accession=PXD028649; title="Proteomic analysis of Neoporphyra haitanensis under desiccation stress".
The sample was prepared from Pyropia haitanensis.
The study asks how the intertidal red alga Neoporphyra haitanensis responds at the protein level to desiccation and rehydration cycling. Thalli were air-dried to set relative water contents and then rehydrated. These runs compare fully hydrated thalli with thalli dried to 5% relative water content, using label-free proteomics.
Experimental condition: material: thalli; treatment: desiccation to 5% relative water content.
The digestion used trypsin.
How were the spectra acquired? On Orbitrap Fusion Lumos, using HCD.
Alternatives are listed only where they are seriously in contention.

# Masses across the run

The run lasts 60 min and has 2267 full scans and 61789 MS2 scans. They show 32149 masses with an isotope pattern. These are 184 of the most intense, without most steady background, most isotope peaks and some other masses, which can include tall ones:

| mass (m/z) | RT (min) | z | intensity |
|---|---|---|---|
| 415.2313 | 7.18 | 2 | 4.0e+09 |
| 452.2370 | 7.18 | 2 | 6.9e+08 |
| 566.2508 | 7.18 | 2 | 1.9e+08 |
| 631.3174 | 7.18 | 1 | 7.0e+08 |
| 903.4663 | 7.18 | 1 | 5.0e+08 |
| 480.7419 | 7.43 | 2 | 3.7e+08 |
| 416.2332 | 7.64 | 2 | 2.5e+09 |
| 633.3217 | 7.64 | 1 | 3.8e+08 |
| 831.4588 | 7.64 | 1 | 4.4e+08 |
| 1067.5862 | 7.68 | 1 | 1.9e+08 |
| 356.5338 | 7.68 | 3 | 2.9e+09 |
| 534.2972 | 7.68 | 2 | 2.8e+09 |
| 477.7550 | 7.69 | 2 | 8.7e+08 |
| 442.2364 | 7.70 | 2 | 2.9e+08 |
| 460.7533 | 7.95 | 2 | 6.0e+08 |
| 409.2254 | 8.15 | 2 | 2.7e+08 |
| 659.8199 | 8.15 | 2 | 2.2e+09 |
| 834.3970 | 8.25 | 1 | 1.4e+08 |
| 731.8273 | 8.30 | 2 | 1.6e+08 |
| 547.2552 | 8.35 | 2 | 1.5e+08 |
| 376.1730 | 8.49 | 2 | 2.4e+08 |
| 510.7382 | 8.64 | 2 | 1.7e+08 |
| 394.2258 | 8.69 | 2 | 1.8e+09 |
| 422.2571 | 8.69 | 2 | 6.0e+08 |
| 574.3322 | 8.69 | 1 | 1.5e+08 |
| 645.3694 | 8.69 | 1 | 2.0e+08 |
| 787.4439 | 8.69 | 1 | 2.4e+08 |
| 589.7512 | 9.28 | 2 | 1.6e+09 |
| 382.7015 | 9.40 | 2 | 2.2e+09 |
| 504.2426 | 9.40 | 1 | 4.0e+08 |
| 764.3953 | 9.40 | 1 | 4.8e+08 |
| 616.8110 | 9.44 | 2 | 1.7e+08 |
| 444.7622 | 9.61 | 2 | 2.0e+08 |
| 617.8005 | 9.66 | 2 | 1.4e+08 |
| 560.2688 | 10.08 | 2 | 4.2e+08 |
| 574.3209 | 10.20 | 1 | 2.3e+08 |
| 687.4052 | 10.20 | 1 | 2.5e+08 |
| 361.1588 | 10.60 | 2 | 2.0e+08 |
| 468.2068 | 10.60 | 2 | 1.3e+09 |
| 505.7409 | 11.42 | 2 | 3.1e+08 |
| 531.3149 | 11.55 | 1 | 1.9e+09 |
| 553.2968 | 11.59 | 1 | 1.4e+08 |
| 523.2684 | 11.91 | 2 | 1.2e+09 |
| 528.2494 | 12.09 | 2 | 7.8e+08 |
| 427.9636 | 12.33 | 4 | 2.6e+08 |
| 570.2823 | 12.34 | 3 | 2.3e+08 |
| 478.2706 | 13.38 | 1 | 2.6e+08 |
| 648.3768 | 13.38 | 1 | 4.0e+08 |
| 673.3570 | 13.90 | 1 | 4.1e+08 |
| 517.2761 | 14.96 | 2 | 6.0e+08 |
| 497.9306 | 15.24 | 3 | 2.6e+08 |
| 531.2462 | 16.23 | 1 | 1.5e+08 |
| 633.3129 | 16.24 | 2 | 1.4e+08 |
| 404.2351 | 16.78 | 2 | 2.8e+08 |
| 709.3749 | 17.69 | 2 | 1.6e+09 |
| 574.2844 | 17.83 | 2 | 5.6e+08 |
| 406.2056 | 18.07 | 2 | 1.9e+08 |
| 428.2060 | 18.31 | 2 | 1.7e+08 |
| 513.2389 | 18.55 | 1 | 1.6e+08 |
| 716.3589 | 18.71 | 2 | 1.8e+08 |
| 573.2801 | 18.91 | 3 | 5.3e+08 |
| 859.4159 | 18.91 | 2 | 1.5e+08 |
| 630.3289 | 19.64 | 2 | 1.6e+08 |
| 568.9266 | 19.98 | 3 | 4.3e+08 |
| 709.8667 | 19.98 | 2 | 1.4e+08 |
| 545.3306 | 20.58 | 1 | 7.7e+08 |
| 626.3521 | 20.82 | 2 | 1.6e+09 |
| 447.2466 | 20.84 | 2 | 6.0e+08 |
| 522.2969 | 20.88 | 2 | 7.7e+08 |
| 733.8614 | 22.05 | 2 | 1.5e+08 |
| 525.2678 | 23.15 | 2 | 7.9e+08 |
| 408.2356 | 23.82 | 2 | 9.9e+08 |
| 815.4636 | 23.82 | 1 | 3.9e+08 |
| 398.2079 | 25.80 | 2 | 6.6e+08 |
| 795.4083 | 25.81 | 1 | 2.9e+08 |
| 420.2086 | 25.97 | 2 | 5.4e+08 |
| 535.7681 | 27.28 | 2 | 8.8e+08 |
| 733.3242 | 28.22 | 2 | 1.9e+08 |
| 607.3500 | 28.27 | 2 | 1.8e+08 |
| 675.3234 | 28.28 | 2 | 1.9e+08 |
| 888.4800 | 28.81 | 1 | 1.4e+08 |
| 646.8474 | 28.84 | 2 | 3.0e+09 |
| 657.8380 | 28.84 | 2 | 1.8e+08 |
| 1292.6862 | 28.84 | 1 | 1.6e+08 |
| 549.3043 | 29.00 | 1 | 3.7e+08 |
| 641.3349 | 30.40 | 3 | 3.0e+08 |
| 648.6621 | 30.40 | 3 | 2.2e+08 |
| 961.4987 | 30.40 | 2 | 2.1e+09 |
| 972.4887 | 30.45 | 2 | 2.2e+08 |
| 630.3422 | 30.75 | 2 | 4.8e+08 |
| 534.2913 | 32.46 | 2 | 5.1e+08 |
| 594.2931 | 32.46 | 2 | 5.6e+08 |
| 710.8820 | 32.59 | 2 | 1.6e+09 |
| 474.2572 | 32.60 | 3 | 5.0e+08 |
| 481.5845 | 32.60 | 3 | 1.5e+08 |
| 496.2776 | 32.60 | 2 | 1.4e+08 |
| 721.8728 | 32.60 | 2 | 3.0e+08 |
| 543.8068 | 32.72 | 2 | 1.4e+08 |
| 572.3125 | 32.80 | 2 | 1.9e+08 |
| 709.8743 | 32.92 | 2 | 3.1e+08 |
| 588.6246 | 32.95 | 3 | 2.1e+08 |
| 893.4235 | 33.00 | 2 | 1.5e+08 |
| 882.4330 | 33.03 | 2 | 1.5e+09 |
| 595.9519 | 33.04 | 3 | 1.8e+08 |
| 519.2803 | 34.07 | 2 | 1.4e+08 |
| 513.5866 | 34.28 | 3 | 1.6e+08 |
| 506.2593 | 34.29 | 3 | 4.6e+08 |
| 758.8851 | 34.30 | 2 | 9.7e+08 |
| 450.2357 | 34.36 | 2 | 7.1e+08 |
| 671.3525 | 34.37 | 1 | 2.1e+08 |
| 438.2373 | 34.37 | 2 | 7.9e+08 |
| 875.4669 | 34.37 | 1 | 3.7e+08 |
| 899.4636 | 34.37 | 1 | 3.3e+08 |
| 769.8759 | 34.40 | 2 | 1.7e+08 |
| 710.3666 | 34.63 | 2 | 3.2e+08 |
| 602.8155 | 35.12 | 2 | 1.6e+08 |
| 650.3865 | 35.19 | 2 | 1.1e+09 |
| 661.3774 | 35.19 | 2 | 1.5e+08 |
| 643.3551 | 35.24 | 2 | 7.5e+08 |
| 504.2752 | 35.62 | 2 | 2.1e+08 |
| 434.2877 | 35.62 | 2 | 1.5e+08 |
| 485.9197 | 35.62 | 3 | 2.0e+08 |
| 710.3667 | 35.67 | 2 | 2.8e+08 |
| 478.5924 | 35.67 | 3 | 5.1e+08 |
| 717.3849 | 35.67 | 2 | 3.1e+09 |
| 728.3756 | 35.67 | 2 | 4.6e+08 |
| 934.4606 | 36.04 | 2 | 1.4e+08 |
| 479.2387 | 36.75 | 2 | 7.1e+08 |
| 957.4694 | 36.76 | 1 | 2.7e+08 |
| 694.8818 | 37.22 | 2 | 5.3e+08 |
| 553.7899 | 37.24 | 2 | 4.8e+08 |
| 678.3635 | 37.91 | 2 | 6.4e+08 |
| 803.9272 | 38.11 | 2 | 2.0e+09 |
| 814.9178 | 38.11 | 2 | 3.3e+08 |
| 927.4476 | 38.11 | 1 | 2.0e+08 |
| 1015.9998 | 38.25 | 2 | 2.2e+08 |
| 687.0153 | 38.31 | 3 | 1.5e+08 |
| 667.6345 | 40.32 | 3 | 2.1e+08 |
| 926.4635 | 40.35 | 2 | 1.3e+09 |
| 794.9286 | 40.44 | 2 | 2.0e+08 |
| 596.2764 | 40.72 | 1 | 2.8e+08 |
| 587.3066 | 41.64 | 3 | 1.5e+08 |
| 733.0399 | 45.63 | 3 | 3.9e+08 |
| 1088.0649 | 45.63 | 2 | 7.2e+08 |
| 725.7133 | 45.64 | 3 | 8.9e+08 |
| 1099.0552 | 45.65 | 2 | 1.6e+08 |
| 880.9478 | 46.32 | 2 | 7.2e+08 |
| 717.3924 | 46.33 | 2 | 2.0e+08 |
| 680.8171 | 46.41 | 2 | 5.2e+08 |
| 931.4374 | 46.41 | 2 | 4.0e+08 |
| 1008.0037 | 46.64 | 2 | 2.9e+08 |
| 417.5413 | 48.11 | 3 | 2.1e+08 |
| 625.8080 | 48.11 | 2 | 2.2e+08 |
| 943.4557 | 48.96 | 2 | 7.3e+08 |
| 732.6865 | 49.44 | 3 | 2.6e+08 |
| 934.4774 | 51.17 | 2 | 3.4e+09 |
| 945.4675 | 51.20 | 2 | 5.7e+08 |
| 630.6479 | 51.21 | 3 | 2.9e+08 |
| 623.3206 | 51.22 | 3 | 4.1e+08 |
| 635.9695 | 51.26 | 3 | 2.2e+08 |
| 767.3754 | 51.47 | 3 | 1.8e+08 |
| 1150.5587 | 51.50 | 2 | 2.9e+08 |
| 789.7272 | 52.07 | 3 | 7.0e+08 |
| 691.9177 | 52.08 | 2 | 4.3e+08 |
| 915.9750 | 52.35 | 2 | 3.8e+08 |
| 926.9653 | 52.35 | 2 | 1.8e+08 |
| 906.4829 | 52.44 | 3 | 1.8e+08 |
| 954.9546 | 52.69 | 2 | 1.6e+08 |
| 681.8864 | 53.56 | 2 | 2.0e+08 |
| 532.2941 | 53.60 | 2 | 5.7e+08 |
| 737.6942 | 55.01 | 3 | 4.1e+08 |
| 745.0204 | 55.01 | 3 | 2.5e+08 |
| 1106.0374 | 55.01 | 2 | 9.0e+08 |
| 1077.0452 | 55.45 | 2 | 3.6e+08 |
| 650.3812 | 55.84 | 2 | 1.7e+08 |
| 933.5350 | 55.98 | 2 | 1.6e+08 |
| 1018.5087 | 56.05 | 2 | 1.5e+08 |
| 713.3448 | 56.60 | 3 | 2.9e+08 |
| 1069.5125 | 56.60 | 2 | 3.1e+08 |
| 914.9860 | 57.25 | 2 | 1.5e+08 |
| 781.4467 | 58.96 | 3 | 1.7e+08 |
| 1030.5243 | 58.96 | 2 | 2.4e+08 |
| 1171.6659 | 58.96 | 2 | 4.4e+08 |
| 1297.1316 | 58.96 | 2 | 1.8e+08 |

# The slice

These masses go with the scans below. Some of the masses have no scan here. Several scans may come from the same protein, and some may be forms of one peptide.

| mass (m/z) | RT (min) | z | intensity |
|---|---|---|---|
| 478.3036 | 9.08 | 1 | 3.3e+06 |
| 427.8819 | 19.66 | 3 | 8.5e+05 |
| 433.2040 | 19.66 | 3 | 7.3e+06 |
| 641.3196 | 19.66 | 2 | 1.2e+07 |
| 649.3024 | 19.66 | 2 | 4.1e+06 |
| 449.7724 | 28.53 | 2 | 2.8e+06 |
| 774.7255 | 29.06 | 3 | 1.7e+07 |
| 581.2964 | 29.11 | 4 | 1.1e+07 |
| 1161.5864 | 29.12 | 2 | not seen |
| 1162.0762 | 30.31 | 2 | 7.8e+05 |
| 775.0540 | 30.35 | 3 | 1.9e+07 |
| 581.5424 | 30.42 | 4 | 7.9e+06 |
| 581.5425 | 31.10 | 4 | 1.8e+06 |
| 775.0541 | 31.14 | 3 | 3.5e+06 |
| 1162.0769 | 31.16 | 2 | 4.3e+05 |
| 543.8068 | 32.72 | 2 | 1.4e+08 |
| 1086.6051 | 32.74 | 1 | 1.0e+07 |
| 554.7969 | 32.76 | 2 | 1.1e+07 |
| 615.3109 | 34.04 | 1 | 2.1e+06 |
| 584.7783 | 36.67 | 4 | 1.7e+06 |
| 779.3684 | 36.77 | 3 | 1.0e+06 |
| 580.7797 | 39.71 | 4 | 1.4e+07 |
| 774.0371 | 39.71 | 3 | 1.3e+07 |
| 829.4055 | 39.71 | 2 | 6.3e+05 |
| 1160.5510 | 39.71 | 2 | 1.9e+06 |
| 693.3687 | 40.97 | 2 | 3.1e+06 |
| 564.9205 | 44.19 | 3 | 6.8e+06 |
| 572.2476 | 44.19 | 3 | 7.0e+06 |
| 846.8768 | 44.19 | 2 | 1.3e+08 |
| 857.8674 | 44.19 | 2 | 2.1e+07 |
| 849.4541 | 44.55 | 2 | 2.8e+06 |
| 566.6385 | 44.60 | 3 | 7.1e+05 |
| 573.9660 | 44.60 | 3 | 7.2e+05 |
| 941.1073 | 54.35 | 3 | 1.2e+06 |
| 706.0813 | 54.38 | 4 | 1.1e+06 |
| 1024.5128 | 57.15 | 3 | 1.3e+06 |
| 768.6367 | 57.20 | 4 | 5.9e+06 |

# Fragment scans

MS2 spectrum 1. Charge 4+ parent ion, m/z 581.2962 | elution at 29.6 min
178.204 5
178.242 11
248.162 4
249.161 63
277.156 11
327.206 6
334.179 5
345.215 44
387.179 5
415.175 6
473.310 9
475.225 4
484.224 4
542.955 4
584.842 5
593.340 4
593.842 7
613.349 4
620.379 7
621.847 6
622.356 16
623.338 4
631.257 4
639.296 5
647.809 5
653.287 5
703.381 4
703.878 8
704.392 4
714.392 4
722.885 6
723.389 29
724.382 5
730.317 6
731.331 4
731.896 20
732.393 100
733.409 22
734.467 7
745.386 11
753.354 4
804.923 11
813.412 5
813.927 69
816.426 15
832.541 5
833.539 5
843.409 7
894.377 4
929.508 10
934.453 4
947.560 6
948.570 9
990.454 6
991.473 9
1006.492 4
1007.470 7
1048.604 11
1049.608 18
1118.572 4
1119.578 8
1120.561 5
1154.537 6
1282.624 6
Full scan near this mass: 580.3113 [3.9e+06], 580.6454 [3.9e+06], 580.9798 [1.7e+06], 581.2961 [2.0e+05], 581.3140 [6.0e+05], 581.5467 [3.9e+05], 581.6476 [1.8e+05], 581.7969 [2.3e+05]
ID: HHNTYVTNVNNVLAGENGGALK (90%)
Source protein: Superoxide dismutase (J9WJR6, Pyropia haitanensis)
Peak labels: y8 = 745.386, y9 = 816.426, y10 = 929.508, b5 = 653.287, b8(2+) = 484.224, b11(2+) = 647.809, b8-H2O(2+) = 475.225, b11-NH3(2+) = 639.296
Likely co-fragmented peptide: LYGYGHTDVLFKPTK, 3+, precursor 580.31. Ions: y2 = 248.162, b2 = 277.156, b3 = 334.179, y3 = 345.215, y4 = 473.310, y5 = 620.379, y8 = 947.560, y9 = 1048.604

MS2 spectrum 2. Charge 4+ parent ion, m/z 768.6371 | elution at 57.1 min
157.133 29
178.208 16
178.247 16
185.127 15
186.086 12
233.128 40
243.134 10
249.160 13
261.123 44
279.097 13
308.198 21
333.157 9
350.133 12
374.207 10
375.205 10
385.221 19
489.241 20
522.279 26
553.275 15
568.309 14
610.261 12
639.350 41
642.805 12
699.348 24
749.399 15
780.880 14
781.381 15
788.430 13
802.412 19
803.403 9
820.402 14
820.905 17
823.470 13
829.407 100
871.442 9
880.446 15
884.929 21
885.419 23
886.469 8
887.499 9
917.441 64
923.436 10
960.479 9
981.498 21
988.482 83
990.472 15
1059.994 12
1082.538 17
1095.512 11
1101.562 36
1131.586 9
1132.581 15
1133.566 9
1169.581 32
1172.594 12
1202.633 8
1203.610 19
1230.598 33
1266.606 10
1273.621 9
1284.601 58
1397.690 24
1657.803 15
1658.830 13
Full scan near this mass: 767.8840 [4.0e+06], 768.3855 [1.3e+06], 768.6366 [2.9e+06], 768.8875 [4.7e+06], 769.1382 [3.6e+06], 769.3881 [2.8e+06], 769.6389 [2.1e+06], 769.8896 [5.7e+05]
ID: ALPPLPYAYDALEPYIDSTTMNIHHTK (99%)
Source protein: Superoxide dismutase (J9WJR6, Pyropia haitanensis)
Peak labels: y3 = 385.221, y4 = 522.279, y6 = 749.399, y6(2+) = 375.205, y7 = 880.446, y8 = 981.498, y9 = 1082.538, y10 = 1169.581, y11 = 1284.601, y11(2+) = 642.805, y12 = 1397.690, y12(2+) = 699.348, y13(2+) = 780.880, y14 = 1657.803, y14(2+) = 829.407, y14(3+) = 553.275, b2 = 185.127, b8 = 823.470, b10 = 1101.562, b11 = 1172.594, y11-H2O = 1266.606, y14-H2O(2+) = 820.402, y14-NH3(2+) = 820.905, y15-H2O(2+) = 884.929, y15-NH3(2+) = 885.419, a2 = 157.133, int PY-CO = 233.128, int LE = 243.134, int PY = 261.123, int YD = 279.097, int LPP = 308.198, int AYD = 350.133, int LPY = 374.207, int PPLPYA = 639.350, y13(2+) 13C = 781.381

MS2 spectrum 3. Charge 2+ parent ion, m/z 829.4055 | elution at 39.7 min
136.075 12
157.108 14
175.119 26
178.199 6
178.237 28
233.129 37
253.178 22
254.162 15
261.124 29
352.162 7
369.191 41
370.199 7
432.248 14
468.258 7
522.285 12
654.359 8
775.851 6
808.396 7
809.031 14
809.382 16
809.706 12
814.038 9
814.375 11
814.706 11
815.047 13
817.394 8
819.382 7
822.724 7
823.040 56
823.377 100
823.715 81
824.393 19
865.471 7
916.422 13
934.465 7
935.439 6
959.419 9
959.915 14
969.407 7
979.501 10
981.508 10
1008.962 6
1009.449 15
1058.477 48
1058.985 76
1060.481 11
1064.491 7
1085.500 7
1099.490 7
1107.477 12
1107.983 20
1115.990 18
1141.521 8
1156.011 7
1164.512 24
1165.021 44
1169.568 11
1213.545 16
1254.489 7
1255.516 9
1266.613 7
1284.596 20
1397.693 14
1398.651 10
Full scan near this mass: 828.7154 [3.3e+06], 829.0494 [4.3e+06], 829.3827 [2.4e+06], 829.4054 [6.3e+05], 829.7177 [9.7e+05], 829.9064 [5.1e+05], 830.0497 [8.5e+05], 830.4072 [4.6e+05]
Against scan 2, the neutral mass is about 1413.72 Da lighter. Recurring here: scan 2's y4, y8, y10, y11 and y12.
ID: PYIDSTTMNIHHTK (55%)
Source protein: Superoxide dismutase (J9WJR6, Pyropia haitanensis), if the peptide is right
Peak labels: y4 = 522.285, y8 = 981.508, y10 = 1169.568, y11 = 1284.596, y12 = 1397.693, b2 = 261.124, y11-H2O = 1266.613, a2 = 233.129, imm Y = 136.075

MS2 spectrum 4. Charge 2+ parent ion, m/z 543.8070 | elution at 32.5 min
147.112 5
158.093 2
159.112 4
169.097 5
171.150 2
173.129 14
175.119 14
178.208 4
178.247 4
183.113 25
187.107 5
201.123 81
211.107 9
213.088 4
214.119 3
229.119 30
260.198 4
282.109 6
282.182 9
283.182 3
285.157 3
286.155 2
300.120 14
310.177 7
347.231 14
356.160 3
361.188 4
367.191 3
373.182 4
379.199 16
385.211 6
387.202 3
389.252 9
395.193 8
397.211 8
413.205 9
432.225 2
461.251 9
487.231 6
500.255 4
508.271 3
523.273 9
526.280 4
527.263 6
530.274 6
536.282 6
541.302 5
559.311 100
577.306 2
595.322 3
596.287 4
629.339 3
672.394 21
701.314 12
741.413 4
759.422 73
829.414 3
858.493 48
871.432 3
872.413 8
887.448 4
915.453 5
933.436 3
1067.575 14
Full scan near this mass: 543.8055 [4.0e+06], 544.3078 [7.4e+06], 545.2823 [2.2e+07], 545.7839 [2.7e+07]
ID: EVVSLPDSIK (99%)
Source protein: Superoxide dismutase (J9WJR6, Pyropia haitanensis)
Peak labels: y1 = 147.112, y2 = 260.198, y3 = 347.231, y5 = 559.311, y6 = 672.394, y7 = 759.422, y8 = 858.493, b2 = 229.119, y5-H2O = 541.302, y7-H2O = 741.413, b2-H2O = 211.107, b3-H2O = 310.177, b4-H2O = 397.211, a2 = 201.123, int VS-CO = 159.112, int VS-H2O = 169.097, int VS = 187.107, int PD = 213.088, int PDS-H2O = 282.109, int PDS = 300.120, int SLPD = 413.205

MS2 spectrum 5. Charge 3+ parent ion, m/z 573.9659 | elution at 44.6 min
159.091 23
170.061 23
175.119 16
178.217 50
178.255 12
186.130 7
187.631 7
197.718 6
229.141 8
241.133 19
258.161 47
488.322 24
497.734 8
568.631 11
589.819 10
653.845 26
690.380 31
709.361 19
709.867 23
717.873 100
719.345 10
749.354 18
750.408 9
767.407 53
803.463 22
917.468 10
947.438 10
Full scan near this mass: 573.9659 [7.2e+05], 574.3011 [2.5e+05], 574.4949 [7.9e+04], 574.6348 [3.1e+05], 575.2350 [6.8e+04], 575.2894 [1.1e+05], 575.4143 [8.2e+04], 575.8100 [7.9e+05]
ID: no confident match

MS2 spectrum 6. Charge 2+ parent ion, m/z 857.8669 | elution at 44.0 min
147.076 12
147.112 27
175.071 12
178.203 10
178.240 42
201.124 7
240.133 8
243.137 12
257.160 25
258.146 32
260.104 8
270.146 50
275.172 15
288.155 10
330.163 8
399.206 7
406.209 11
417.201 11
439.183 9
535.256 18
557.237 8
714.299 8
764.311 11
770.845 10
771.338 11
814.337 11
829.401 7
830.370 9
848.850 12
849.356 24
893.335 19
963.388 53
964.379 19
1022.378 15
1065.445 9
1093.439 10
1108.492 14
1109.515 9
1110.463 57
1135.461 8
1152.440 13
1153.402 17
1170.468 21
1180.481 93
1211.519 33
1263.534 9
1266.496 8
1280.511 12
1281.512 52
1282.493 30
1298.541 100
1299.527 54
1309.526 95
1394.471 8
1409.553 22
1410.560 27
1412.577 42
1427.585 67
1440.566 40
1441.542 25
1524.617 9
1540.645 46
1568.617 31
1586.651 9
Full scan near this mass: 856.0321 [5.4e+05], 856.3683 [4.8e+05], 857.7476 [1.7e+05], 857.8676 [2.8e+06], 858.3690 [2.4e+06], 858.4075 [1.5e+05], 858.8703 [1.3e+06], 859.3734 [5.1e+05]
ID: SSIESTFGSFDEMQK with a sodium ion in place of a proton (+21.982 Da) (unlocalised) (90%)
Source protein: Superoxide dismutase (J9WJR6, Pyropia haitanensis)
Peak labels: y1 = 147.112, y2 = 275.172, y3 = 406.209, y4 = 535.256, y8 = 963.388, y9 = 1110.463, y10 = 1211.519, y11 = 1298.541, y12 = 1427.585, y12(2+) = 714.299, y13 = 1540.645, y13(2+) = 770.845, y14(2+) = 814.337, b2 = 175.071, b3 = 288.155, b4 = 417.201, b11 = 1180.481, b12 = 1309.526, b13 = 1440.566, b14 = 1568.617, y2-H2O = 257.160, y2-NH3 = 258.146, y9-NH3 = 1093.439, y11-H2O = 1280.511, y11-NH3 = 1281.512, y12-H2O = 1409.553, y12-NH3 = 1410.560, b3-H2O = 270.146, a2 = 147.076, a13 = 1412.577, parent-H2O(2+) = 848.850, parent-NH3(2+) = 849.356, int SI = 201.124

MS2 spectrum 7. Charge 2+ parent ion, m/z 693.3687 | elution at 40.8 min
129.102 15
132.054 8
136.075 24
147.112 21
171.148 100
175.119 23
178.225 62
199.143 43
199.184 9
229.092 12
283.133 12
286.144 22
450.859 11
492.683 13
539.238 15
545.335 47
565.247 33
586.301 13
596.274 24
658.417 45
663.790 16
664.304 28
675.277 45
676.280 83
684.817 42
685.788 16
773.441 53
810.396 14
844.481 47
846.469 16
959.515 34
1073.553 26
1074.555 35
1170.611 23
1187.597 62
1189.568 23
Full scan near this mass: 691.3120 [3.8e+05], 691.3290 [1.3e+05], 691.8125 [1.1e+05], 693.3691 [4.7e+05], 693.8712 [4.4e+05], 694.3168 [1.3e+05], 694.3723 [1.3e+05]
ID: VVNNDADIGDLLK (99%)
Source protein: Uncharacterized protein (I4F81_011762, A0ACC3CG76, Pyropia yezoensis)
Peak labels: y1 = 147.112, y5 = 545.335, y6 = 658.417, y7 = 773.441, y8 = 844.481, y9 = 959.515, y10 = 1073.553, y11 = 1187.597, b2 = 199.143, y1-H2O = 129.102, b6-NH3 = 596.274, a2 = 171.148, int DIG = 286.144, y10 13C = 1074.555

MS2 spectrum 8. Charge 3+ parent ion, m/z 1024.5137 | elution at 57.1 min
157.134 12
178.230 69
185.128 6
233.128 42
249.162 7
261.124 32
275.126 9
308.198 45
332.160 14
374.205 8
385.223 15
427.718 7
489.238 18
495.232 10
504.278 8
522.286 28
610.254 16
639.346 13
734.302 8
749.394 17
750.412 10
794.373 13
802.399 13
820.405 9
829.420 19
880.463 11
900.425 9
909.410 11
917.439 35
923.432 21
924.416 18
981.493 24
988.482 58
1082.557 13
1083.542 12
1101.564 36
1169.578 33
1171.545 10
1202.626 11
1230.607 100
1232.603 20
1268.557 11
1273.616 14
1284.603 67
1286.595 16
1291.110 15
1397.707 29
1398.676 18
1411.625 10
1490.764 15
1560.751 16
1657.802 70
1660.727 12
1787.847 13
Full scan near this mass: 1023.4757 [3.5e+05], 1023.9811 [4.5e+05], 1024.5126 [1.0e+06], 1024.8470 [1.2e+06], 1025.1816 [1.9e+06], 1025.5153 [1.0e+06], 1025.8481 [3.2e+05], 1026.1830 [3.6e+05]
Same neutral mass as scan 2, in a different charge state and at about the same time. Recurring here: scan 2's y7, y8, y9, y10, y11, y12, y14 and y14(2+).
ID: ALPPLPYAYDALEPYIDSTTMNIHHTK (99%)
Source protein: Superoxide dismutase (J9WJR6, Pyropia haitanensis)
Peak labels: y3 = 385.223, y4 = 522.286, y6 = 749.394, y7 = 880.463, y8 = 981.493, y9 = 1082.557, y10 = 1169.578, y11 = 1284.603, y12 = 1397.707, y13 = 1560.751, y14 = 1657.802, y14(2+) = 829.420, b2 = 185.128, b10 = 1101.564, y14-H2O(2+) = 820.405, b10-H2O = 1083.542, a2 = 157.134, int LPP = 308.198, int PYA = 332.160, int PYID = 489.238, int PYAYD = 610.254

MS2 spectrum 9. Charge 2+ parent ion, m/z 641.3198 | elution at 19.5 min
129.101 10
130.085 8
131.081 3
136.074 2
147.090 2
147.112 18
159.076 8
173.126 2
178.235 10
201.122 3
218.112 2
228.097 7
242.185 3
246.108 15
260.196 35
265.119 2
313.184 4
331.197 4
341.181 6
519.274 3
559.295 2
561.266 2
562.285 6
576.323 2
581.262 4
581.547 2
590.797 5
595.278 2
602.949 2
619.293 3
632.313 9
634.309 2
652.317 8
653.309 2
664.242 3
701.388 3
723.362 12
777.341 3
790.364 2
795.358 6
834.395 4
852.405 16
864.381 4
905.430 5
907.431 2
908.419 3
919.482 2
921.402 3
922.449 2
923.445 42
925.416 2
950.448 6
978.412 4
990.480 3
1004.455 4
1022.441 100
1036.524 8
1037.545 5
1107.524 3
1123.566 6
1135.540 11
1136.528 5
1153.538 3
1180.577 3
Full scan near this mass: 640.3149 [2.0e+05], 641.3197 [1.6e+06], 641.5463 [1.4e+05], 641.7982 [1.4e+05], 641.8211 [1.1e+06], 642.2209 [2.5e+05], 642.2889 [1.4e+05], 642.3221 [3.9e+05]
ID: TGSIAEAPTGDLK + a sodium ion in place of a proton (+21.982 Da) (site open) (90%)
Source protein: Superoxide dismutase (J9WJR6, Pyropia haitanensis)
Peak labels: y1 = 147.112, y2 = 260.196, y7 = 701.388, y8 = 852.405, y9 = 923.445, y10 = 1036.524, y11 = 1123.566, y11(2+) = 562.285, y12 = 1180.577, y12(2+) = 590.797, b2 = 159.076, b3 = 246.108, b6 = 581.262, b10 = 907.431, b11 = 1022.441, b12 = 1135.540, y1-H2O = 129.101, y1-NH3 = 130.085, y2-H2O = 242.185, y8-H2O = 834.395, y9-H2O = 905.430, b3-H2O = 228.097, b4-H2O = 341.181, a2 = 131.081, a3 = 218.112, a12 = 1107.524, parent-H2O(2+) = 632.313, int SI = 201.122

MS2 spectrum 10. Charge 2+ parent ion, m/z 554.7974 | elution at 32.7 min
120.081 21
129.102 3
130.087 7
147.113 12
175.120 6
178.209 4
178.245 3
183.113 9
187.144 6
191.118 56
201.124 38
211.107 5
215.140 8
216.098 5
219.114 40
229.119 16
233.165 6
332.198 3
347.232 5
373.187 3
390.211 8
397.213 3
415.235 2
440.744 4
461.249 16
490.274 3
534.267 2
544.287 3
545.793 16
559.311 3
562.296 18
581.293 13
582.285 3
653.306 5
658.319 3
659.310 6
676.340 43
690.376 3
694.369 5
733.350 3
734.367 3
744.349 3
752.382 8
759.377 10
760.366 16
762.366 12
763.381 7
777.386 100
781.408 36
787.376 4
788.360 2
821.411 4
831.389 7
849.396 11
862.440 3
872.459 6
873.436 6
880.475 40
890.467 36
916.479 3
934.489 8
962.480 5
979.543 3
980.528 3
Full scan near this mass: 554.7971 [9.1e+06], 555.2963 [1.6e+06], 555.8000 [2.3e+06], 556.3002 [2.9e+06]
Against scan 4, this peptide measures about 21.98 Da heavier. Shared peaks include that scan's b2, y1 and y3. Shifted by that mass: scan 4's y5 to 581.293, y6 to 694.369, y7 to 781.408, y8 to 880.475.
ID: EVVSLPDSIK plus a sodium ion in place of a proton (+21.982 Da), site not determined (90%)
Source protein: Superoxide dismutase (J9WJR6, Pyropia haitanensis)
Peak labels: y1 = 147.113, y3 = 347.232, y5 = 581.293, y6 = 694.369, y7 = 781.408, y8 = 880.475, y8(2+) = 440.744, y9 = 979.543, y9(2+) = 490.274, b2 = 229.119, b7 = 762.366, b8 = 849.396, b9 = 962.480, y1-H2O = 129.102, y1-NH3 = 130.087, b2-H2O = 211.107, b4-H2O = 397.213, b7-H2O = 744.349, b8-H2O = 831.389, a2 = 201.124, a7 = 734.367, a9 = 934.489, parent-H2O(2+) = 545.793

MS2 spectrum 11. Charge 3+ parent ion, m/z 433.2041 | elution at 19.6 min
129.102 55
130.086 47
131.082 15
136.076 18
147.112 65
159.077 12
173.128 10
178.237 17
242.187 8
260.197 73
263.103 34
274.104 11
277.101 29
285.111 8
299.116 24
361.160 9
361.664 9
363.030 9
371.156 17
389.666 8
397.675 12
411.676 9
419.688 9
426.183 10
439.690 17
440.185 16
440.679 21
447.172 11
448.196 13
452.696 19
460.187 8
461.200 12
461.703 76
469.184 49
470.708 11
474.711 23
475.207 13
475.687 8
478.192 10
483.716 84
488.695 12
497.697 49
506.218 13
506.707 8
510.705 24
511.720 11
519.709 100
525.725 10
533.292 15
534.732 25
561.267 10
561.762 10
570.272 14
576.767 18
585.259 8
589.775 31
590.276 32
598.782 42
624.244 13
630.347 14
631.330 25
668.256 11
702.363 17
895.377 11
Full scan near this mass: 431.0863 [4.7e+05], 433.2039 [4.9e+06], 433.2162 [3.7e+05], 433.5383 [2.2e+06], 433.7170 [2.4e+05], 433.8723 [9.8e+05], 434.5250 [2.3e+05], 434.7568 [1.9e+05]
Relative to scan 9, the neutral mass is about 15.97 Da heavier. Recurring here: scan 9's b2, y1 and y2. Moved by the same mass, divided by the ion's charge: that scan's y11(2+) to 570.272, y12(2+) to 598.782.
ID: TGSIAEAPTGDLK, carrying a calcium ion in place of two protons (+37.947 Da) at an undetermined site (90%)
Source protein: Superoxide dismutase (J9WJR6, Pyropia haitanensis)
Peak labels: y1 = 147.112, y2 = 260.197, y5 = 533.292, y6 = 630.347, y11(2+) = 570.272, y12(2+) = 598.782, b2 = 159.077, b7 = 668.256, y1-H2O = 129.102, y1-NH3 = 130.086, y2-H2O = 242.187, y8-NH3(2+) = 426.183, y9-H2O(2+) = 461.200, y9-NH3(2+) = 461.703, y11-H2O(2+) = 561.267, y11-NH3(2+) = 561.762, y12-H2O(2+) = 589.775, a2 = 131.082, int TGD = 274.104, int PTGD = 371.156, y12-H2O(2+) 13C = 590.276

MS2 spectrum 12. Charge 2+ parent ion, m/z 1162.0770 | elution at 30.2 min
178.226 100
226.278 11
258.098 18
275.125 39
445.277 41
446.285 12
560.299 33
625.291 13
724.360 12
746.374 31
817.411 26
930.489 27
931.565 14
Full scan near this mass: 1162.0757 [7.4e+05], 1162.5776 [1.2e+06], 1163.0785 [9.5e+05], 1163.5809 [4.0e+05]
Against scan 1, this peptide measures about 0.98 Da heavier. Shifted by that mass: that scan's y8 to 746.374, y9 to 817.411, y10 to 930.489.
ID: HHNTYVTNVNNVLAGEN[Deamidated]GGALK (90%)
Source protein: Superoxide dismutase (J9WJR6, Pyropia haitanensis)
Peak labels: y5 = 445.277, y6 = 560.299, y8 = 746.374, y9 = 817.411, y10 = 930.489, b2 = 275.125

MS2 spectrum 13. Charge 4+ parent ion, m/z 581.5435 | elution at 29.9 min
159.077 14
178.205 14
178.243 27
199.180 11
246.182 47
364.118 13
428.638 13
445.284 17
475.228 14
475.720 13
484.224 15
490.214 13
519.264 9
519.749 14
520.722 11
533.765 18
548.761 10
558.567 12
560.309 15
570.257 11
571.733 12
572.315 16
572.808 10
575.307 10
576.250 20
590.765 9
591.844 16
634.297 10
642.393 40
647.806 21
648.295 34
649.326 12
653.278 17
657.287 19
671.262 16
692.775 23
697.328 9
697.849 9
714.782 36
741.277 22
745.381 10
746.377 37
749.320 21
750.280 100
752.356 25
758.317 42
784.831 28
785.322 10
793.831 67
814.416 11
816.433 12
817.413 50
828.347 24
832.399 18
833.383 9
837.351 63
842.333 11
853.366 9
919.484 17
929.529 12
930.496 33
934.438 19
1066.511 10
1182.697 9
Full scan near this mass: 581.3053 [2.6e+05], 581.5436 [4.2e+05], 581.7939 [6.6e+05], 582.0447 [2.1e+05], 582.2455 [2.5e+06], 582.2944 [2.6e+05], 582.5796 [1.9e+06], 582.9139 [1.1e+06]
Same neutral mass as scan 12, at another charge and at about the same time. The peaks in common include scan 12's y5, y6, y8, y9 and y10.
ID: HHNTYVTNVNNVLAGEN[Deamidated]GGALK (98%)
Source protein: Superoxide dismutase (J9WJR6, Pyropia haitanensis)
Peak labels: y5 = 445.284, y6 = 560.309, y8 = 746.377, y9 = 817.413, y10 = 930.496, y12(2+) = 572.315, b4 = 490.214, b5 = 653.278, b6 = 752.356, b8(2+) = 484.224, b9 = 1066.511, b9(2+) = 533.765, b11(2+) = 647.806, b12(2+) = 697.328, b8-H2O(2+) = 475.228, b8-NH3(2+) = 475.720, b13-NH3(2+) = 745.381

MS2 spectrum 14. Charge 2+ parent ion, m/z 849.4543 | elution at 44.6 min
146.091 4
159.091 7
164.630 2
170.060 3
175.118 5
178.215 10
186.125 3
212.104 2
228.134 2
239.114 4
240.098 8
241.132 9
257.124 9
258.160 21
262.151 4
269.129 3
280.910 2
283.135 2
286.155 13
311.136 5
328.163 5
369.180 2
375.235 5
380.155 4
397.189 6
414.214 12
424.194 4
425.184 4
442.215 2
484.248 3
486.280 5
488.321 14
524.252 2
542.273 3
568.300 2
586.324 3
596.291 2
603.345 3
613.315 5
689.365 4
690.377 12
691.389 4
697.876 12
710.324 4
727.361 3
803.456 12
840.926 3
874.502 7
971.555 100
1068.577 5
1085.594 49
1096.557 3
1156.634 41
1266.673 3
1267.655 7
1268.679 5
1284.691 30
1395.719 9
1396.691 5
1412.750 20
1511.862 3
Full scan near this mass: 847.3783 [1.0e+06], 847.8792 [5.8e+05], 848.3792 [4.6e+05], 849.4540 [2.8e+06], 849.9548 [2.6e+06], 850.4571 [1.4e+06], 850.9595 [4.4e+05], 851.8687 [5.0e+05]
ID: WVQQANPALSDIISR (99%)
Source protein: Uncharacterized protein (I4F81_011762, A0ACC3CG76, Pyropia yezoensis)
Peak labels: y1 = 175.118, y2 = 262.151, y3 = 375.235, y4 = 488.321, y5 = 603.345, y6 = 690.377, y7 = 803.456, y8 = 874.502, y9 = 971.555, y9(2+) = 486.280, y10 = 1085.594, y11 = 1156.634, y12 = 1284.691, y13 = 1412.750, b2 = 286.155, b3 = 414.214, b4 = 542.273, b5 = 613.315, b6 = 727.361, y5-NH3 = 586.324, y10-NH3 = 1068.577, y12-H2O = 1266.673, y12-NH3 = 1267.655, y13-NH3 = 1395.719, y13-H2O(2+) = 697.876, b3-NH3 = 397.189, b5-NH3 = 596.291, b6-NH3 = 710.324, a2 = 258.160, int NP = 212.104, int VQ = 228.134, int QQ = 257.124, int QQA = 328.163, imm W = 159.091

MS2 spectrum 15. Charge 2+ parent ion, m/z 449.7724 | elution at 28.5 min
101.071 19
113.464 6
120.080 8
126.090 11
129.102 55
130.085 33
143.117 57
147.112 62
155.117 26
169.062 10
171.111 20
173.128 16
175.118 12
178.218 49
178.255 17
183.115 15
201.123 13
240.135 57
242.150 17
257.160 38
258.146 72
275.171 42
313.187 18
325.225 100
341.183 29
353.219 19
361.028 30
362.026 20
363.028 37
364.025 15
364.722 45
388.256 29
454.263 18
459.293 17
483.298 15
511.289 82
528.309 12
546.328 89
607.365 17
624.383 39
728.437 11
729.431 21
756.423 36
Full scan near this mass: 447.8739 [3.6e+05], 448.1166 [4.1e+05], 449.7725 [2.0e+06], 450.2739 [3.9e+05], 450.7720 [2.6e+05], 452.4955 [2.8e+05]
ID: GLS[Dehydrated]LSAIQK (80%); or GLSLS[Dehydrated]AIQK (10%)
The fragments leave the site open.
Source protein: Superoxide dismutase (J9WJR6, Pyropia haitanensis)
Peak labels for the leading candidate: y1 = 147.112, y2 = 275.171, y3 = 388.256, y4 = 459.293, y5 = 546.328, y7 = 728.437, y7(2+) = 364.722, b2 = 171.111, b3 = 240.135, b4 = 353.219, b6 = 511.289, b7 = 624.383, y1-H2O = 129.102, y1-NH3 = 130.085, y2-H2O = 257.160, y2-NH3 = 258.146, y5-H2O = 528.309, a2 = 143.117, a4 = 325.225, int LS[Dehydrated]-CO = 155.117, int LS-CO = 173.128, int LS[Dehydrated] = 183.115, int LS = 201.123, int IQ = 242.150, int AIQ = 313.187, int S[Dehydrated]LSA = 341.183, imm Q = 101.071

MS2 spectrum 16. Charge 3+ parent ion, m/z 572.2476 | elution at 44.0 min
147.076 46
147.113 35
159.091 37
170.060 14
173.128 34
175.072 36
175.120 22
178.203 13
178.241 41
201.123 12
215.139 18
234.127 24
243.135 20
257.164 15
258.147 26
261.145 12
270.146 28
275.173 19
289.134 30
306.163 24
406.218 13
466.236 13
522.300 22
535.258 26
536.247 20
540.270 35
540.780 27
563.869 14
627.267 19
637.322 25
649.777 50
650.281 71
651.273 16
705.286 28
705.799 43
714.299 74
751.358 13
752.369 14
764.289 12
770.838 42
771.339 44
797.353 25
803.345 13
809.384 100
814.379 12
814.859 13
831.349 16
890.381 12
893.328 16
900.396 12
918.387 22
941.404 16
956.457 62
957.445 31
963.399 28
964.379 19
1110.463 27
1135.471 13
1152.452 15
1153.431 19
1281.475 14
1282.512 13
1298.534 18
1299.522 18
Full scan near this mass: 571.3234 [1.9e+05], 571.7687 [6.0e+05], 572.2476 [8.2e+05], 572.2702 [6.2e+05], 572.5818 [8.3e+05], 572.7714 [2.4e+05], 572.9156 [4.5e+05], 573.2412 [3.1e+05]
ID: not identified

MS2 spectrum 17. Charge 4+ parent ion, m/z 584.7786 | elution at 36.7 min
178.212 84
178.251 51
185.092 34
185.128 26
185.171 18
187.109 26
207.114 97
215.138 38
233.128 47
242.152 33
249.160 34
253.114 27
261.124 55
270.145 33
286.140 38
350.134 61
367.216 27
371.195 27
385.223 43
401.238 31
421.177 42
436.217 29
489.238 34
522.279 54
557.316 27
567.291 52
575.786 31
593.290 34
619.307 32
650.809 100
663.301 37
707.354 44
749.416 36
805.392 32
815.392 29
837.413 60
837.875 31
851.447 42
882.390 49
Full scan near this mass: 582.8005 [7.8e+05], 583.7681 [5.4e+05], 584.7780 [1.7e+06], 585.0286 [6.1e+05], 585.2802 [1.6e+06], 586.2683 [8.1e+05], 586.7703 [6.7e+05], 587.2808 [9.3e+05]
Against scan 2, this peptide measures about 735.43 Da lighter. Recurring here: scan 2's y3, y4 and y6.
ID: AYDALEPYIDSTTM[Oxidation]NIHHTK (90%)
Source protein: Superoxide dismutase (J9WJR6, Pyropia haitanensis)
Peak labels: y3 = 385.223, y4 = 522.279, y6 = 749.416, y10(2+) = 593.290, y11(2+) = 650.809, y12(2+) = 707.354, y14(2+) = 837.413, b3 = 350.134, b4 = 421.177, b6 = 663.301, y3-H2O = 367.216, a2 = 207.114, int PYID = 489.238

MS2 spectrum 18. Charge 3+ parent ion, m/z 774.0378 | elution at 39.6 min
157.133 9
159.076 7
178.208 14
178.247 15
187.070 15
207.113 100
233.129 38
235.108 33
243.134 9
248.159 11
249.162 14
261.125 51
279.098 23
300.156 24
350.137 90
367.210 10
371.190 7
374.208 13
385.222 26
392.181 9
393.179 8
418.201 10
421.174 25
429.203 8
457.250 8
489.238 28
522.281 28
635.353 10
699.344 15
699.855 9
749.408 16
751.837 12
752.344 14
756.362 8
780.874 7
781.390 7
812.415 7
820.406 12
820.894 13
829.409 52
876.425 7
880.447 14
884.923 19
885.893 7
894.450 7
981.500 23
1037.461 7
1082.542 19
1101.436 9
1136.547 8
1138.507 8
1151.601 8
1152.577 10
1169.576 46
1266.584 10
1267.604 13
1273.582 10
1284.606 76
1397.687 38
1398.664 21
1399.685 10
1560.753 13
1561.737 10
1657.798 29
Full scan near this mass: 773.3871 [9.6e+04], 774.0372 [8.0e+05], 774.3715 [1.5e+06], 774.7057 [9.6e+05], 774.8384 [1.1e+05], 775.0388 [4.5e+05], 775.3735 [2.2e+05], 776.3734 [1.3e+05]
Compared with scan 17, the neutral mass is about 15.99 Da lighter. The peaks in common include that scan's b3, b4, y3, y4 and y6. Moved by the same mass, divided by the ion's charge: that scan's y12(2+) to 699.344, y14(2+) to 829.409.
ID: AYDALEPYIDSTTMNIHHTK (99%)
Source protein: Superoxide dismutase (J9WJR6, Pyropia haitanensis)
Peak labels: y2 = 248.159, y3 = 385.222, y4 = 522.281, y5 = 635.353, y6 = 749.408, y7 = 880.447, y8 = 981.500, y9 = 1082.542, y10 = 1169.576, y11 = 1284.606, y12 = 1397.687, y12(2+) = 699.344, y13 = 1560.753, y13(2+) = 780.874, y14 = 1657.798, y14(2+) = 829.409, b2 = 235.108, b3 = 350.137, b4 = 421.174, y3-H2O = 367.210, y11-H2O = 1266.584, y14-H2O(2+) = 820.406, y14-NH3(2+) = 820.894, y15-H2O(2+) = 884.923, a2 = 207.113, a4 = 393.179, int DA-CO = 159.076, int DA = 187.070, int PY-CO = 233.129, int LE = 243.134, int PY = 261.125, int YD = 279.098, int DAL = 300.156, int PYI = 374.208, int YID = 392.181, int DALE = 429.203, int PYID = 489.238

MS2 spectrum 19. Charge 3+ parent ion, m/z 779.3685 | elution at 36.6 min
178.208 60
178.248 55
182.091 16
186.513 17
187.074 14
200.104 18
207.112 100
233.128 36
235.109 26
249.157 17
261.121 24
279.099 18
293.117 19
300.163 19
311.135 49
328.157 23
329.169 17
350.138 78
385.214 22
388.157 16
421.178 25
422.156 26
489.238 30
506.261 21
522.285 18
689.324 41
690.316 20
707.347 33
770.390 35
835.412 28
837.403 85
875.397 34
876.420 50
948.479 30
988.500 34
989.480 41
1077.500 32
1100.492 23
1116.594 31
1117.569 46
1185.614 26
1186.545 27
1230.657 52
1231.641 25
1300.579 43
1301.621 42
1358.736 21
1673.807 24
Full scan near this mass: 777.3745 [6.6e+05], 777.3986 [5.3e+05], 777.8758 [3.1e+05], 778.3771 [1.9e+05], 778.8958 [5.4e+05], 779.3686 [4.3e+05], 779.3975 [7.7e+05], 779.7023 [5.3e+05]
The same neutral mass as scan 17, in a different charge state and at about the same time. The peaks in common include that scan's b3, b4, y3, y4, y12(2+) and y14(2+).
ID: AYDALEPYIDSTTM[Oxidation]NIHHTK (90%)
Source protein: Superoxide dismutase (J9WJR6, Pyropia haitanensis)
Peak labels: y3 = 385.214, y4 = 522.285, y11 = 1300.579, y12(2+) = 707.347, y14 = 1673.807, y14(2+) = 837.403, b2 = 235.109, b3 = 350.138, b4 = 421.178, a2 = 207.112, int PYID = 489.238

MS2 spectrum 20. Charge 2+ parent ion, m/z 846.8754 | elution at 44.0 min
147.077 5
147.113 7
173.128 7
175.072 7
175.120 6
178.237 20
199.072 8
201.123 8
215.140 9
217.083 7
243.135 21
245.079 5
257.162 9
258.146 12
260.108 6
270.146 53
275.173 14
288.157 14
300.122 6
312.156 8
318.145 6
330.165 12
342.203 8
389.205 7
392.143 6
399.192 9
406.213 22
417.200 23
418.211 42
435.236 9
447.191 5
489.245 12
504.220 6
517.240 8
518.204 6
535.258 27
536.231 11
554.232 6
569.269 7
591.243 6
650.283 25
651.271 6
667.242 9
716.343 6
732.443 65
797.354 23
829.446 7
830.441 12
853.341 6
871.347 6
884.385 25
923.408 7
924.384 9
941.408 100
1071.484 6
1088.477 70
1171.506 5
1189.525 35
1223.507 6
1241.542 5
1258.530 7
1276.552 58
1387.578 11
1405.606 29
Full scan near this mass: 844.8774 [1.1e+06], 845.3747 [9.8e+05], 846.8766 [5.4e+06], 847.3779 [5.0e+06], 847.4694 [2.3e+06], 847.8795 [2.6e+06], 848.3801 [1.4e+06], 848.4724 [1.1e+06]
Compared with scan 6, this peptide measures about 21.98 Da lighter. Recurring here: scan 6's b2, b3, b4, y1, y2, y3 and y4. Moved by the same mass: scan 6's y8 to 941.408, y9 to 1088.477, y10 to 1189.525, y11 to 1276.552, y12 to 1405.606.
ID: SSIESTFGSFDEMQK (99%)
Source protein: Superoxide dismutase (J9WJR6, Pyropia haitanensis)
Peak labels: y1 = 147.113, y2 = 275.173, y3 = 406.213, y4 = 535.258, y5 = 650.283, y6 = 797.354, y7 = 884.385, y8 = 941.408, y9 = 1088.477, y10 = 1189.525, y11 = 1276.552, y12 = 1405.606, b2 = 175.072, b3 = 288.157, b4 = 417.200, y2-H2O = 257.162, y2-NH3 = 258.146, y8-NH3 = 924.384, y9-NH3(2+) = 536.231, y10-H2O = 1171.506, y12-H2O = 1387.578, b3-H2O = 270.146, b4-H2O = 399.192, a2 = 147.077, a4 = 389.205, int SI-CO = 173.128, int ES-H2O = 199.072, int SI = 201.123, int IE-CO = 215.140, int ES = 217.083, int IE = 243.135, int DE = 245.079, int MQ = 260.108, int SIE-H2O = 312.156, int SIE = 330.165

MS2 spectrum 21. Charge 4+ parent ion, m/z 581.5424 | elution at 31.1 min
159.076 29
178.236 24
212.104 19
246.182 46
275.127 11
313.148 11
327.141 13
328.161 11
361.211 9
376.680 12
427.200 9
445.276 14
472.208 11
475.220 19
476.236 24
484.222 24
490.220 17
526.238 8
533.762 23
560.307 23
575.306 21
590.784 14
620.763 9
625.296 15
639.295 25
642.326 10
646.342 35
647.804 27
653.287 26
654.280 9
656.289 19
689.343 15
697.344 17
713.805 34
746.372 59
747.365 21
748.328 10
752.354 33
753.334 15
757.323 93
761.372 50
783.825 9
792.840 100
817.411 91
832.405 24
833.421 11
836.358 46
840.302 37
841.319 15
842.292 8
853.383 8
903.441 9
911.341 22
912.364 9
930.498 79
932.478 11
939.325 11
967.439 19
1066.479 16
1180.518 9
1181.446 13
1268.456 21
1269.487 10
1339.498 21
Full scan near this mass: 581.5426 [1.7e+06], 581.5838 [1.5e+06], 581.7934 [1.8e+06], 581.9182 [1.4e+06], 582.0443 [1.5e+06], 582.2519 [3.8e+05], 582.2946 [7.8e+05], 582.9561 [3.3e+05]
The same neutral mass as scan 12, at another charge. Shared peaks include scan 12's b2, y5, y6, y8, y9 and y10.
ID: HHNTYVTNVNNVLAGEN[Deamidated]GGALK (98%)
Source protein: Superoxide dismutase (J9WJR6, Pyropia haitanensis)
Peak labels: y5 = 445.276, y6 = 560.307, y7 = 689.343, y8 = 746.372, y9 = 817.411, y10 = 930.498, b2 = 275.127, b4 = 490.220, b5 = 653.287, b5(2+) = 327.141, b6 = 752.354, b6(2+) = 376.680, b7(2+) = 427.200, b8 = 967.439, b8(2+) = 484.222, b9(2+) = 533.762, b10(2+) = 590.784, b11(2+) = 647.804, b12(2+) = 697.344, b4-H2O = 472.208, b8-H2O(2+) = 475.220, b11-NH3(2+) = 639.295, int NVN = 328.161

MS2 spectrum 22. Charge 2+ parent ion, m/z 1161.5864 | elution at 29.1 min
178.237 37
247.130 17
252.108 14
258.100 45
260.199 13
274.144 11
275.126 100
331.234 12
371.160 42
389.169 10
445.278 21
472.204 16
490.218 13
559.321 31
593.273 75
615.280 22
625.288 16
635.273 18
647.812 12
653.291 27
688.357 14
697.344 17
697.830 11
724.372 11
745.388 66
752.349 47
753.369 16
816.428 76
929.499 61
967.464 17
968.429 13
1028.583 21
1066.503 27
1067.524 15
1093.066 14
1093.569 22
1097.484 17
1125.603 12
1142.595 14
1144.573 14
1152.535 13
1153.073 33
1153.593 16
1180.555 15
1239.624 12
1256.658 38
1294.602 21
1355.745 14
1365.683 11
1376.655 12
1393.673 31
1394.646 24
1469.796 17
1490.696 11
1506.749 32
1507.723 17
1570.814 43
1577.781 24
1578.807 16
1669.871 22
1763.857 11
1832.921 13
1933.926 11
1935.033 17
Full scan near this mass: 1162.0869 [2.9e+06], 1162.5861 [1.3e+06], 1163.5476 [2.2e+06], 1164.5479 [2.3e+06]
The same neutral mass as scan 1, in a different charge state and at about the same time. Shared peaks include scan 1's b5, b11(2+), y8, y9 and y10.
ID: HHNTYVTNVNNVLAGENGGALK (99%)
Source protein: Superoxide dismutase (J9WJR6, Pyropia haitanensis)
Peak labels: y2 = 260.199, y3 = 331.234, y5 = 445.278, y6 = 559.321, y7 = 688.357, y8 = 745.388, y9 = 816.428, y10 = 929.499, y11 = 1028.583, y12 = 1142.595, y13 = 1256.658, y14 = 1355.745, y15 = 1469.796, y16 = 1570.814, y17 = 1669.871, y18 = 1832.921, y21(2+) = 1093.066, b2 = 275.126, b3 = 389.169, b4 = 490.218, b5 = 653.291, b6 = 752.349, b9 = 1066.503, b10 = 1180.555, b11 = 1294.602, b11(2+) = 647.812, b12 = 1393.673, b12(2+) = 697.344, b13 = 1506.749, b14 = 1577.781, b16 = 1763.857, y12-NH3 = 1125.603, y13-NH3 = 1239.624, b3-H2O = 371.160, b4-H2O = 472.204, b5-H2O = 635.273, b12-NH3 = 1376.655, a2 = 247.130, a5 = 625.288, parent-NH3(2+) = 1153.073, int HN = 252.108, y21(2+) 13C = 1093.569

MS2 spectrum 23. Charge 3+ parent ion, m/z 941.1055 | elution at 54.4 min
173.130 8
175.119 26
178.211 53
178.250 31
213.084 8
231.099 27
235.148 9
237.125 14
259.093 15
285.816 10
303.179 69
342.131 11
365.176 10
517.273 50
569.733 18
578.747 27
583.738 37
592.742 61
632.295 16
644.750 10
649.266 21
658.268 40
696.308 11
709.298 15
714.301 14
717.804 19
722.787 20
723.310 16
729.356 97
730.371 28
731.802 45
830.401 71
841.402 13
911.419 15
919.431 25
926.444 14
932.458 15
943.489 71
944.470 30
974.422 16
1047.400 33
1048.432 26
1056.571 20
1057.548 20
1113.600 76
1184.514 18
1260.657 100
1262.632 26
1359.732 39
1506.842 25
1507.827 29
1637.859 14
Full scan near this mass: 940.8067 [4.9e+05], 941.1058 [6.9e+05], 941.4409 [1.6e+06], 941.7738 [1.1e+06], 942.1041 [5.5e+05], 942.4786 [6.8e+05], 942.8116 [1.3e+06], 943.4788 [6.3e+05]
ID: EETEKDGEEHMFVFGLLTPDVDGAR (99%)
Source protein: Uncharacterized protein (I4F81_011762, A0ACC3CG76, Pyropia yezoensis)
Peak labels: y1 = 175.119, y3 = 303.179, y5 = 517.273, y6 = 632.295, y7 = 729.356, y7(2+) = 365.176, y8 = 830.401, y9 = 943.489, y10 = 1056.571, y11 = 1113.600, y12 = 1260.657, y13 = 1359.732, y15 = 1637.859, b2 = 259.093, b9 = 1047.400, b10(2+) = 592.742, b11(2+) = 658.268, b12(2+) = 731.802, y9-NH3 = 926.444, b3-H2O = 342.131, b6-H2O = 714.301, b10-H2O(2+) = 583.738, b11-H2O(2+) = 649.266, b12-H2O(2+) = 722.787, a2 = 231.099

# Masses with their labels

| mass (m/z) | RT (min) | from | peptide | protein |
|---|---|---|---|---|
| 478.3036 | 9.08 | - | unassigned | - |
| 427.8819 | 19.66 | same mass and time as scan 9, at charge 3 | TGSIAEAPTGDLK + a sodium ion in place of a proton (+21.982 Da) (site open) | Superoxide dismutase (J9WJR6) |
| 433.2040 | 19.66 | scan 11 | TGSIAEAPTGDLK + a calcium ion in place of two protons (+37.947 Da) (site open) | Superoxide dismutase (J9WJR6) |
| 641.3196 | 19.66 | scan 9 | TGSIAEAPTGDLK, carrying a sodium ion in place of a proton (+21.982 Da) at an undetermined site | Superoxide dismutase (J9WJR6) |
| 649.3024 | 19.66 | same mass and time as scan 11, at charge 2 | TGSIAEAPTGDLK plus a calcium ion in place of two protons (+37.947 Da), site not determined | Superoxide dismutase (J9WJR6) |
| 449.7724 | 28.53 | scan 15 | GLS[Dehydrated]LSAIQK (site uncertain) | Superoxide dismutase (J9WJR6) |
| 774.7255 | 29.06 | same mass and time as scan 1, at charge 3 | HHNTYVTNVNNVLAGENGGALK | Superoxide dismutase (J9WJR6) |
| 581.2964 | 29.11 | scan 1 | HHNTYVTNVNNVLAGENGGALK | Superoxide dismutase (J9WJR6) |
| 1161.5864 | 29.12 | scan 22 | HHNTYVTNVNNVLAGENGGALK | Superoxide dismutase (J9WJR6) |
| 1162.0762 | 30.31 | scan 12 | HHNTYVTNVNNVLAGEN[Deamidated]GGALK | Superoxide dismutase (J9WJR6) |
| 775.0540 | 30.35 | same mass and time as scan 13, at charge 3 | HHNTYVTNVNNVLAGEN[Deamidated]GGALK | Superoxide dismutase (J9WJR6) |
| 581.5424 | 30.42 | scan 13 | HHNTYVTNVNNVLAGEN[Deamidated]GGALK | Superoxide dismutase (J9WJR6) |
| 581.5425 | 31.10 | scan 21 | HHNTYVTNVNNVLAGEN[Deamidated]GGALK | Superoxide dismutase (J9WJR6) |
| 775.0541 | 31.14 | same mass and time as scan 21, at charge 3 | HHNTYVTNVNNVLAGEN[Deamidated]GGALK | Superoxide dismutase (J9WJR6) |
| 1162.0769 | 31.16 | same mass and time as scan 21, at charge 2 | HHNTYVTNVNNVLAGEN[Deamidated]GGALK | Superoxide dismutase (J9WJR6) |
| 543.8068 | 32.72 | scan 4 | EVVSLPDSIK | Superoxide dismutase (J9WJR6) |
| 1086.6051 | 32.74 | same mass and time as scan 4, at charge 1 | EVVSLPDSIK | Superoxide dismutase (J9WJR6) |
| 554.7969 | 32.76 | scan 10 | EVVSLPDSIK and a sodium ion in place of a proton (+21.982 Da), position not fixed by the fragments | Superoxide dismutase (J9WJR6) |
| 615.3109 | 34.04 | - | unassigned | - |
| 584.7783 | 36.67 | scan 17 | AYDALEPYIDSTTM[Oxidation]NIHHTK | Superoxide dismutase (J9WJR6) |
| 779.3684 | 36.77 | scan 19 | AYDALEPYIDSTTM[Oxidation]NIHHTK | Superoxide dismutase (J9WJR6) |
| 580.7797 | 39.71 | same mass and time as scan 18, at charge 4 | AYDALEPYIDSTTMNIHHTK | Superoxide dismutase (J9WJR6) |
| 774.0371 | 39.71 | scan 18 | AYDALEPYIDSTTMNIHHTK | Superoxide dismutase (J9WJR6) |
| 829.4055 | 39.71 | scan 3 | PYIDSTTMNIHHTK (uncertain) | Superoxide dismutase (J9WJR6), if the peptide is right |
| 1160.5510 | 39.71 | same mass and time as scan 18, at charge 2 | AYDALEPYIDSTTMNIHHTK | Superoxide dismutase (J9WJR6) |
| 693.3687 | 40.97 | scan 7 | VVNNDADIGDLLK | Uncharacterized protein (A0ACC3CG76) |
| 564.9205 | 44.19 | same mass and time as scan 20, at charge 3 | SSIESTFGSFDEMQK | Superoxide dismutase (J9WJR6) |
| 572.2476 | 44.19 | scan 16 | unassigned | - |
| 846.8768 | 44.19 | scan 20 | SSIESTFGSFDEMQK | Superoxide dismutase (J9WJR6) |
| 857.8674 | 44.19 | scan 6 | SSIESTFGSFDEMQK, carrying a sodium ion in place of a proton (+21.982 Da) at an undetermined site | Superoxide dismutase (J9WJR6) |
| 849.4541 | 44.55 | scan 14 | WVQQANPALSDIISR | Uncharacterized protein (A0ACC3CG76) |
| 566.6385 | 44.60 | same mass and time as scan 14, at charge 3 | WVQQANPALSDIISR | Uncharacterized protein (A0ACC3CG76) |
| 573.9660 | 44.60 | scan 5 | unassigned | - |
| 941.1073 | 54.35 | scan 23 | EETEKDGEEHMFVFGLLTPDVDGAR | Uncharacterized protein (A0ACC3CG76) |
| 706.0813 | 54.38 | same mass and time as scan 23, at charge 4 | EETEKDGEEHMFVFGLLTPDVDGAR | Uncharacterized protein (A0ACC3CG76) |
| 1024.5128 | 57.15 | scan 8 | ALPPLPYAYDALEPYIDSTTMNIHHTK | Superoxide dismutase (J9WJR6) |
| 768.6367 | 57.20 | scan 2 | ALPPLPYAYDALEPYIDSTTMNIHHTK | Superoxide dismutase (J9WJR6) |

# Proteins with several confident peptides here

- Scans 1, 2, 4, 6, 8, 9, 10, 11, 12, 13, 15, 17, 18, 19, 20, 21 and 22: 7 peptides of Superoxide dismutase (J9WJR6, Pyropia haitanensis). These scans cover residues 4-71 and 94-121 of its 224 residues. Scan 3 may belong here too.
- Scans 7, 14 and 23: 3 peptides of Uncharacterized protein (I4F81_011762, A0ACC3CG76, Pyropia yezoensis). These scans cover residues 519-533, 661-673 and 733-757 of its 883 residues.